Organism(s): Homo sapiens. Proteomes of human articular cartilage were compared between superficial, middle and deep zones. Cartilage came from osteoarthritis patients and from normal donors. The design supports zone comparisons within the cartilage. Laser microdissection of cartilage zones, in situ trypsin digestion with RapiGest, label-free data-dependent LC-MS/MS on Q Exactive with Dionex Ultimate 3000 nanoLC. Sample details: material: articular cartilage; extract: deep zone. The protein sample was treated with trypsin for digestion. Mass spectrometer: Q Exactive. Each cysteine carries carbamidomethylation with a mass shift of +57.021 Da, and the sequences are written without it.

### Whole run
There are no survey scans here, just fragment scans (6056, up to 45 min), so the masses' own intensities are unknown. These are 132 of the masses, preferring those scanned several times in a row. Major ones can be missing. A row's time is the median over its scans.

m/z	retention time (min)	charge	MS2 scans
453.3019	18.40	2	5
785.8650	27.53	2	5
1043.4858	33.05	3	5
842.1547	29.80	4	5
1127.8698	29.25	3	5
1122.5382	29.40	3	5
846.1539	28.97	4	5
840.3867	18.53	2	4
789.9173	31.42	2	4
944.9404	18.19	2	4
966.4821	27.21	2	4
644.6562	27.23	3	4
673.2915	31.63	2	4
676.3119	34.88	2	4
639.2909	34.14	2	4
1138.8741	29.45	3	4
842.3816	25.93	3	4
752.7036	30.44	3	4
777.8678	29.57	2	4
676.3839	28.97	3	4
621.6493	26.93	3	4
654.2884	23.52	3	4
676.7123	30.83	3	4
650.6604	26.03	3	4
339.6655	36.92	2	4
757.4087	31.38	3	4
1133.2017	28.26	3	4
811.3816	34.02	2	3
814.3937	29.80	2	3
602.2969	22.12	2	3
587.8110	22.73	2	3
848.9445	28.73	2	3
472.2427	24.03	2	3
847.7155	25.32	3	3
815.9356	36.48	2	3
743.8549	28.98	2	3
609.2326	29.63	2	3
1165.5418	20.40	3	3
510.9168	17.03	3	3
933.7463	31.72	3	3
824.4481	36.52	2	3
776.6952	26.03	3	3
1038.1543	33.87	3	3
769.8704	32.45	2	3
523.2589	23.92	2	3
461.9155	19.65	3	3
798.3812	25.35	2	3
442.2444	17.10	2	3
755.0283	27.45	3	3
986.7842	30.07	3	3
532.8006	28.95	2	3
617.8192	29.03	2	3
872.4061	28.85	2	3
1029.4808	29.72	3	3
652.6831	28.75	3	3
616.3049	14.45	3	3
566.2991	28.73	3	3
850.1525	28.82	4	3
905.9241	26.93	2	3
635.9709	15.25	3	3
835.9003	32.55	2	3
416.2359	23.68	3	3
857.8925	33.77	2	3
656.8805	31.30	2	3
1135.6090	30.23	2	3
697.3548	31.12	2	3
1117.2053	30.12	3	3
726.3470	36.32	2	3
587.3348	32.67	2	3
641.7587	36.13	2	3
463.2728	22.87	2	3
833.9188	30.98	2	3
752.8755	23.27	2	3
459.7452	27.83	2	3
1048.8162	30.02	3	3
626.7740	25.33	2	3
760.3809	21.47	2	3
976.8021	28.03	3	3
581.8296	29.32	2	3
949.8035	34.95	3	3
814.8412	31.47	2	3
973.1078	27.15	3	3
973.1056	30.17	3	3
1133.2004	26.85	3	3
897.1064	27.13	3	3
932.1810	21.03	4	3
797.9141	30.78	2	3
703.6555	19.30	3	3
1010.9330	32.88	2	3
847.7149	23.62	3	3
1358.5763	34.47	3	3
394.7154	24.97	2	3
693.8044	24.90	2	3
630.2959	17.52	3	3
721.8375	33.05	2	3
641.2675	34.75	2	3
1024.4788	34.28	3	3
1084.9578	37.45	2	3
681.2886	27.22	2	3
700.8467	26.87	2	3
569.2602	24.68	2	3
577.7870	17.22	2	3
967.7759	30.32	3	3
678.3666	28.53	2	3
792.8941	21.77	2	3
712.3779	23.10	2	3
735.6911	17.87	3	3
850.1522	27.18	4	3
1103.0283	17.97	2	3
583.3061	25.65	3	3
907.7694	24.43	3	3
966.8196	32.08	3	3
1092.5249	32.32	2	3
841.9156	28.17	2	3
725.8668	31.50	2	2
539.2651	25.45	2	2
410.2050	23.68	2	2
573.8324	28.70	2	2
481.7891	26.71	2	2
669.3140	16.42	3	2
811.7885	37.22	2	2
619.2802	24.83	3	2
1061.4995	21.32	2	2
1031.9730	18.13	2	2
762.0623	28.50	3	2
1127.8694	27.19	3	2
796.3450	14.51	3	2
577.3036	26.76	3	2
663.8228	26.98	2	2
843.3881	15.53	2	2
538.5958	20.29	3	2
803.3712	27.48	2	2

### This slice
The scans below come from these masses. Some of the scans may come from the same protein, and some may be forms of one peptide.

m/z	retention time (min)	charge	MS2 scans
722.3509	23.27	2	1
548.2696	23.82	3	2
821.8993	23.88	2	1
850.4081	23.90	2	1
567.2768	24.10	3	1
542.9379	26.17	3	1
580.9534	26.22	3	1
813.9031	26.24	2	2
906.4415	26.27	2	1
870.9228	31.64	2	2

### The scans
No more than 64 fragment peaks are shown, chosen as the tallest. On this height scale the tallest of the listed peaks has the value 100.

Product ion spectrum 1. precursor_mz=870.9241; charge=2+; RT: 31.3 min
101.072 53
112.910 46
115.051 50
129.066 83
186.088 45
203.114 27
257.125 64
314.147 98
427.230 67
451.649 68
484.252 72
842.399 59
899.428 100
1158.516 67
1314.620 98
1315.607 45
Fragment annotation:
101.072,imm Q
115.051,b2
129.066,internal GA
186.088,b3
257.125,internal GAQ
314.147,b4
427.230,b5
484.252,b6
842.399,y8
899.428,b10
1158.516,y11
1314.620,y13
Proposed sequence: GGAQLGVMQGPMGPMGPR
Match confidence: 90%
Protein: Collagen alpha-1(II) chain (COL2A1, P02458)

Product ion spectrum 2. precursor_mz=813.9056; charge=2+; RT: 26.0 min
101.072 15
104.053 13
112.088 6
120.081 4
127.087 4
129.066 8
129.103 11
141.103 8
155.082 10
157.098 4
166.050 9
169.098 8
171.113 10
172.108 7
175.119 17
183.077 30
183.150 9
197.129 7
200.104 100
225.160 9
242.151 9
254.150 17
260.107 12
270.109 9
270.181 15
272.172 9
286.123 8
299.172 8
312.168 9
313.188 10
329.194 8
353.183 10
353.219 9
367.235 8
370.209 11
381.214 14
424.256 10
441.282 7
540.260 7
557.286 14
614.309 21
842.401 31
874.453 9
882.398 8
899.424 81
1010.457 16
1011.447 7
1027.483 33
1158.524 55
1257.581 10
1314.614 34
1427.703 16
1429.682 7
Relative to scan 1, this peptide measures about 114.04 Da lighter. Shared peaks include scan 1's y8, y11 and y13. Shifted by that mass: that scan's b4 to 200.104 (b2 here), b5 to 313.188 (b3 here), b6 to 370.209 (b4 here).
Fragment annotation:
101.072,imm Q
104.053,imm M
112.088,imm R-NH3
127.087,internal GP-CO
129.103,internal GV-CO
155.082,internal GP
157.098,internal GV
171.113,internal LG
172.108,a2
175.119,y1
183.077,b2-NH3
200.104,b2
242.151,internal QL
260.107,internal MQ
270.181,internal LGV
272.172,y2
286.123,internal GPM
299.172,internal QLG
312.168,y3-NH3
313.188,b3
329.194,y3
353.183,b4-NH3
370.209,b4
540.260,y5-NH3
557.286,y5
614.309,y6
842.401,y8
882.398,y9-NH3
899.424,y9
1010.457,y10-NH3
1027.483,y10
1158.524,y11
1257.581,y12
1314.614,y13
1427.703,y14
Proposed sequence: AQLGVMQGPMGPMGPR
Match confidence: 99%
Protein: Collagen alpha-1(II) chain (COL2A1, P02458)

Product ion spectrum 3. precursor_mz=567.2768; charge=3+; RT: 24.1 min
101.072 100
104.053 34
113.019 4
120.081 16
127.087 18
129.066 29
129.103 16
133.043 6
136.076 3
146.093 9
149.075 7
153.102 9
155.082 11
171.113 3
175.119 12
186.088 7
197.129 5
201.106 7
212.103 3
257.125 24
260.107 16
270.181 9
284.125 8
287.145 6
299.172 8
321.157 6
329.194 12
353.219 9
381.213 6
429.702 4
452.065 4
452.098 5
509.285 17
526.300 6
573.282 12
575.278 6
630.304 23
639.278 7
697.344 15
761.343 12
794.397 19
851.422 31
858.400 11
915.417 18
Relative to scan 2, this peptide measures about 73.01 Da heavier. Recurring here: scan 2's y1 and y3. Moved by the same mass: that scan's y5 to 630.304 (y6 here), y8 to 915.417 (y9 here).
Fragment annotation:
101.072,a2
104.053,imm M
127.087,internal GP-CO
129.066,b2
155.082,internal GP
171.113,internal LG
175.119,y1
186.088,internal QG
257.125,b3
260.107,internal MQ
270.181,internal LGV
287.145,y5++
299.172,internal QLG
329.194,y3
429.702,y8++
509.285,y5-CH4SO
526.300,b6
573.282,y5
630.304,y6
697.344,y7-CH4SO
761.343,y7
794.397,y8-CH4SO
851.422,y9-CH4SO
858.400,y8
915.417,y9
Proposed sequence: GAQLGVMQGPMGPM[Oxidation]GPR
Match confidence: 55%
Alternatives: GAQLGVMQGPMGP[Oxidation]MGPR (prob. 40%)
These differ only in where the modification sits.
Protein: Collagen alpha-1(II) chain (COL2A1, P02458)

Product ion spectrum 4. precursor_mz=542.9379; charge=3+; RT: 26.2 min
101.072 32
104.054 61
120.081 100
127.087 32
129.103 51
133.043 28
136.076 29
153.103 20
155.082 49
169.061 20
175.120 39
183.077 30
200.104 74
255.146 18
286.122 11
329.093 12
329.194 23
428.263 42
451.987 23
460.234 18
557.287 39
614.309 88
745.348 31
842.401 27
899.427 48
The same neutral mass as scan 2, at another charge and at about the same time. The peaks in common include scan 2's b2, y1, y3, y5, y6, y8 and y9.
Fragment annotation:
101.072,imm Q
104.054,imm M
127.087,internal GP-CO
155.082,internal GP
175.120,y1
183.077,b2-NH3
200.104,b2
255.146,y2-NH3
286.122,internal GPM
329.194,y3
460.234,y4
557.287,y5
614.309,y6
745.348,y7
842.401,y8
899.427,y9
Proposed sequence: AQLGVMQGPMGPMGPR
Match confidence: 99%
Protein: Collagen alpha-1(II) chain (COL2A1, P02458)

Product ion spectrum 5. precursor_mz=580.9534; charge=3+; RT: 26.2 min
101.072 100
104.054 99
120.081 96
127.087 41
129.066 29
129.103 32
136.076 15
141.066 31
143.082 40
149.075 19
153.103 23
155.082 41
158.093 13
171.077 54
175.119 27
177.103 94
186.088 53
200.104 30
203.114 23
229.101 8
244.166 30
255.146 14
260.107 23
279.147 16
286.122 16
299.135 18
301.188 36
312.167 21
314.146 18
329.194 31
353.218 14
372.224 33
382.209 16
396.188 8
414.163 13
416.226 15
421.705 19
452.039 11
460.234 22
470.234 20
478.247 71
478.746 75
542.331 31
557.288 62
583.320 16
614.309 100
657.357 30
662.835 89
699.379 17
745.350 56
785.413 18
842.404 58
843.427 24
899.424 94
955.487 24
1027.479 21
Relative to scan 2, the neutral mass is about 114.04 Da heavier. The peaks in common include scan 2's y1, y3, y5, y6 and y10. Shifted by that mass: scan 2's b2 to 314.146 (b4 here).
Fragment annotation:
101.072,imm Q
104.054,imm M
158.093,a3
175.119,y1
186.088,b3
255.146,y2-NH3
279.147,y5++
286.122,internal GPM
312.167,y3-NH3
314.146,b4
329.194,y3
421.705,y8++
460.234,y4
557.288,y5
583.320,b7
614.309,y6
745.350,y7
1027.479,y10
Proposed sequence: GGAQLGVMQGPMGPMGPR
Match confidence: 99%
Protein: Collagen alpha-1(II) chain (COL2A1, P02458)

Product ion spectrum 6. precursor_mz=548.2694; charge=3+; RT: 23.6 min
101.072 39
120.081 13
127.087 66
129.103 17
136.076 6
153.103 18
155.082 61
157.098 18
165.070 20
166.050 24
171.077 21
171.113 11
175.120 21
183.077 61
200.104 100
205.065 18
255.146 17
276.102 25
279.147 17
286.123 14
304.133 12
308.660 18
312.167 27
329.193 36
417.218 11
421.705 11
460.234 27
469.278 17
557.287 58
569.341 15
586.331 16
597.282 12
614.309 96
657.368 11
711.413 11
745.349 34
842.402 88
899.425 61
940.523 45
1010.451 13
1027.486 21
Relative to scan 2, the neutral mass is about 15.99 Da heavier. Recurring here: scan 2's b2, y1, y3, y5, y6, y8, y9 and y10.
Fragment annotation:
101.072,imm Q
127.087,internal GP-CO
129.103,internal GV-CO
155.082,internal GP
157.098,internal GV
171.113,internal LG
175.120,y1
183.077,b2-NH3
200.104,b2
255.146,y2-NH3
276.102,internal M[Oxidation]Q
279.147,y5++
286.123,internal GPM
304.133,internal GVM[Oxidation]
312.167,y3-NH3
329.193,y3
417.218,internal LGVM[Oxidation]
421.705,y8++
460.234,y4
469.278,b5
557.287,y5
597.282,y6-NH3
614.309,y6
745.349,y7
842.402,y8
899.425,y9
1010.451,y10-NH3
1027.486,y10
Proposed sequence: AQLGVM[Oxidation]QGPMGPMGPR
Match confidence: 99%
Protein: Collagen alpha-1(II) chain (COL2A1, P02458)

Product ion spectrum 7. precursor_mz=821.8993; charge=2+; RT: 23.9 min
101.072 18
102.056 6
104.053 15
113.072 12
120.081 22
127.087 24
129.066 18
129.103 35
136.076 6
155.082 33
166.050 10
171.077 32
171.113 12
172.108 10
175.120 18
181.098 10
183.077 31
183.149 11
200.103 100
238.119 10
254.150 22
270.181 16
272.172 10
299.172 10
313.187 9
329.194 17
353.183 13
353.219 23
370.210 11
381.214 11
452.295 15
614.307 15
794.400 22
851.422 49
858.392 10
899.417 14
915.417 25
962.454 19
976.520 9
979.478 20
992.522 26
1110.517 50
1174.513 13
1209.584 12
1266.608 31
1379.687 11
The same neutral mass as scan 6, at another charge and at about the same time. A modification may sit on another residue here, which would move the fragments between the two sites. Recurring here: that scan's b2, y1, y3 and y6.
Fragment annotation:
101.072,imm Q
104.053,imm M
172.108,a2
175.120,y1
183.077,b2-NH3
200.103,b2
270.181,internal LGV
272.172,y2
299.172,internal QLG
313.187,b3
329.194,y3
353.183,b4-NH3
370.210,b4
614.307,y6
794.400,y8-CH4SO
851.422,y9-CH4SO
858.392,y8
915.417,y9
979.478,y10-CH4SO
1110.517,y11-CH4SO
1174.513,y11
1209.584,y12-CH4SO
1266.608,y13-CH4SO
1379.687,y14-CH4SO
Proposed sequence: AQLGVMQGPM[Oxidation]GPMGPR
Match confidence: 50%
Alternatives: AQLGVMQGP[Oxidation]MGPMGPR (prob. 45%)
These differ only in where the modification sits.
Protein: Collagen alpha-1(II) chain (COL2A1, P02458)

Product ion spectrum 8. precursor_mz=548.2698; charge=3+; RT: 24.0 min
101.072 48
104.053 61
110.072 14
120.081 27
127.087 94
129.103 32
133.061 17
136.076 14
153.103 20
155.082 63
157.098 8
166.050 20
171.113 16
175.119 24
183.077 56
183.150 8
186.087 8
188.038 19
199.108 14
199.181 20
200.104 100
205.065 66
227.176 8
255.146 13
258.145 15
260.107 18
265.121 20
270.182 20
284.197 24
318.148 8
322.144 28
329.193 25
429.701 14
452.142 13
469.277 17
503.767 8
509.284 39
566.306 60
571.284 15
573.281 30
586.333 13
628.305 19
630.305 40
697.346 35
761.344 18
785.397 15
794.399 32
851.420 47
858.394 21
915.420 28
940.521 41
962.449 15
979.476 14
Same precursor as scan 6 and at about the same time. A modification may sit on another residue here, which would move the fragments between the two sites. Recurring here: scan 6's b2, b5, y1 and y3.
Fragment annotation:
101.072,imm Q
104.053,imm M
175.119,y1
183.077,b2-NH3
200.104,b2
255.146,y2-NH3
270.182,internal LGV
329.193,y3
429.701,y8++
469.277,b5
573.281,y5
630.305,y6
761.344,y7
785.397,b8
858.394,y8
915.420,y9
Proposed sequence: AQLGVMQGPMGP[Oxidation]MGPR
Match confidence: 50%
Alternatives: AQLGVMQGPMGPM[Oxidation]GPR (prob. 50%)
These differ only in where the modification sits.
Protein: Collagen alpha-1(II) chain (COL2A1, P02458)

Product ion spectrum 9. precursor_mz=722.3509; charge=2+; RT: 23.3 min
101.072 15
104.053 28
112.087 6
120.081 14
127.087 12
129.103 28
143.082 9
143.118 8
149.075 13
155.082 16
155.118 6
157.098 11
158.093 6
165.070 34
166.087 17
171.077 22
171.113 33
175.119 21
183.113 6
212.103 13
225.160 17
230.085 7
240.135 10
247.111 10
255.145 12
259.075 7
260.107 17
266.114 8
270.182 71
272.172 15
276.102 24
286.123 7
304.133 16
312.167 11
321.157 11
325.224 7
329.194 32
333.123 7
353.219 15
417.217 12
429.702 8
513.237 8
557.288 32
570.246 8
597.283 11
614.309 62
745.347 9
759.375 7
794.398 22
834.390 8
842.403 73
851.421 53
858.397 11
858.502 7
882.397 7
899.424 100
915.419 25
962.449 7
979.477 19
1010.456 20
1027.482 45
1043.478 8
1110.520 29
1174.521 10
Relative to scan 6, the neutral mass is about 199.10 Da lighter. Shared peaks include that scan's y1, y3, y5, y6, y7, y8, y9 and y10. Shifted by that mass: that scan's b5 to 270.182 (b3 here).
Fragment annotation:
101.072,imm Q
104.053,imm M
112.087,imm R-NH3
127.087,internal GP-CO
129.103,internal GV-CO
143.118,a2
155.082,internal GP
157.098,internal GV
158.093,y1-NH3
171.113,b2
175.119,y1
247.111,internal VM[Oxidation]
255.145,y2-NH3
270.182,b3
272.172,y2
276.102,internal M[Oxidation]Q
286.123,internal GPM
304.133,internal GVM[Oxidation]
312.167,y3-NH3
329.194,y3
333.123,internal M[Oxidation]QG
353.219,b4-CH4SO
417.217,b4
557.288,y5
597.283,y6-NH3
614.309,y6
745.347,y7
842.403,y8
882.397,y9-NH3
899.424,y9
1010.456,y10-NH3
1027.482,y10
1110.520,y11-CH4SO
1174.521,y11
Proposed sequence: LGVM[Oxidation]QGPMGPMGPR
Match confidence: 99%
Protein: Collagen alpha-1(II) chain (COL2A1, P02458)

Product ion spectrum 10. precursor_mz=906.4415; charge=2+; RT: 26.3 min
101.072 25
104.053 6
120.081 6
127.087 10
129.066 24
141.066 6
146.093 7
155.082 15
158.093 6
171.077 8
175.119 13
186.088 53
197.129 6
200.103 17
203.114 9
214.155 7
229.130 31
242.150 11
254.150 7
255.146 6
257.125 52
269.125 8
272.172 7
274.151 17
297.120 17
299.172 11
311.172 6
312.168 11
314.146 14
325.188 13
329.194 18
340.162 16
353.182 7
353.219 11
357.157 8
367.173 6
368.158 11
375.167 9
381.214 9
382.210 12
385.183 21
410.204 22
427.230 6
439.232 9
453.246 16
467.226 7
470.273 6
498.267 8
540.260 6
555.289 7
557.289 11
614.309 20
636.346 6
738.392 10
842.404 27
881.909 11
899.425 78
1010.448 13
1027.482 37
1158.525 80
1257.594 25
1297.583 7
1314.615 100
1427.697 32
Relative to scan 5, this peptide measures about 71.03 Da heavier. The peaks in common include scan 5's y1, y3, y5, y6 and y10. Moved by the same mass: scan 5's b3 to 257.125 (b4 here), b4 to 385.183 (b5 here).
Fragment annotation:
101.072,a2
104.053,imm M
127.087,internal GP-CO
129.066,b2
155.082,internal GP
158.093,a3
175.119,y1
186.088,b3
200.103,internal AQ
214.155,internal QL-CO
229.130,a4
242.150,internal QL
255.146,y2-NH3
257.125,b4
272.172,y2
299.172,internal QLG
312.168,y3-NH3
314.146,internal GGAQ
329.194,y3
367.173,b5-H2O
368.158,b5-NH3
385.183,b5
470.273,a6
498.267,b6
540.260,y5-NH3
555.289,b7
557.289,y5
614.309,y6
636.346,b8-H2O
842.404,y8
899.425,y9
1010.448,y10-NH3
1027.482,y10
1158.525,y11
1257.594,y12
1297.583,y13-NH3
1314.615,y13
1427.697,y14
Proposed sequence: AGGAQLGVMQGPMGPMGPR
Match confidence: 99%
Protein: Collagen alpha-1(II) chain (COL2A1, P02458)

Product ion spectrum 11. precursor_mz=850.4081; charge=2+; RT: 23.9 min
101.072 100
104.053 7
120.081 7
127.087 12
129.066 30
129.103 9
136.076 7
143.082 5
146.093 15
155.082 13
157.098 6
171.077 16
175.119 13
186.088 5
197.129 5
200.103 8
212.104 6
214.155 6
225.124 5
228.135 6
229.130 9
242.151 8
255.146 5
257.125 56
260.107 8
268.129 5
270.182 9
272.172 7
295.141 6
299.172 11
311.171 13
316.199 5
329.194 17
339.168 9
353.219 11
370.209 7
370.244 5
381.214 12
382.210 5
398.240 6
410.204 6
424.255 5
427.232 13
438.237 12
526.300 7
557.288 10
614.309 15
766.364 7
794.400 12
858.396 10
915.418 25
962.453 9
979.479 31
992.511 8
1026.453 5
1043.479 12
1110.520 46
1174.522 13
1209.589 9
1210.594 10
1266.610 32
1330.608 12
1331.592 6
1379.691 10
Against scan 6, the neutral mass is about 57.02 Da heavier. The peaks in common include that scan's y1, y3, y5 and y6. Shifted by that mass: scan 6's b2 to 257.125 (b3 here), b5 to 526.300 (b6 here).
Fragment annotation:
101.072,a2
104.053,imm M
127.087,internal GP-CO
129.066,b2
129.103,internal GV-CO
155.082,internal GP
157.098,internal GV
175.119,y1
186.088,internal QG
200.103,internal AQ
214.155,internal QL-CO
229.130,a3
242.151,internal QL
255.146,y2-NH3
257.125,b3
260.107,internal MQ
270.182,internal LGV
272.172,y2
299.172,internal QLG
329.194,y3
370.209,b4
398.240,internal QLGV
410.204,b5-NH3
427.232,b5
526.300,b6
557.288,y5
614.309,y6
794.400,y8-CH4SO
858.396,y8
915.418,y9
979.479,y10-CH4SO
1026.453,y10-NH3
1043.479,y10
1110.520,y11-CH4SO
1174.522,y11
1209.589,y12-CH4SO
1210.594,y12-CH4SO iso1
1266.610,y13-CH4SO
1330.608,y13
1379.691,y14-CH4SO
Proposed sequence: GAQLGVMQGPM[Oxidation]GPMGPR
Match confidence: 50%
Alternatives: GAQLGVMQGP[Oxidation]MGPMGPR (prob. 45%)
These differ only in where the modification sits.
Protein: Collagen alpha-1(II) chain (COL2A1, P02458)

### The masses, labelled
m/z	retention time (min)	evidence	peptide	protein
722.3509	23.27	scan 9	LGVM[Oxidation]QGPMGPMGPR	COL2A1
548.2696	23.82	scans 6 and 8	AQLGVM[Oxidation]QGPMGPMGPR	COL2A1
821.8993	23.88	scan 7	AQLGVMQGPM[Oxidation]GPMGPR (site uncertain)	COL2A1
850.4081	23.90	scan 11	GAQLGVMQGPM[Oxidation]GPMGPR (site uncertain)	COL2A1
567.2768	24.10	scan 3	GAQLGVMQGPMGPM[Oxidation]GPR (site uncertain)	COL2A1
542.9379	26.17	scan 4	AQLGVMQGPMGPMGPR	COL2A1
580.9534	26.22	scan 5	GGAQLGVMQGPMGPMGPR	COL2A1
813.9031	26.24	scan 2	AQLGVMQGPMGPMGPR	COL2A1
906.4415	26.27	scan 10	AGGAQLGVMQGPMGPMGPR	COL2A1
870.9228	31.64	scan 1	GGAQLGVMQGPMGPMGPR	COL2A1

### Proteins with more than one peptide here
- Scans 1, 2, 3, 4, 5, 6, 7, 8, 9, 10 and 11: 5 peptides of Collagen alpha-1(II) chain (COL2A1, P02458). These scans cover residues 191-209 of its 1487 residues.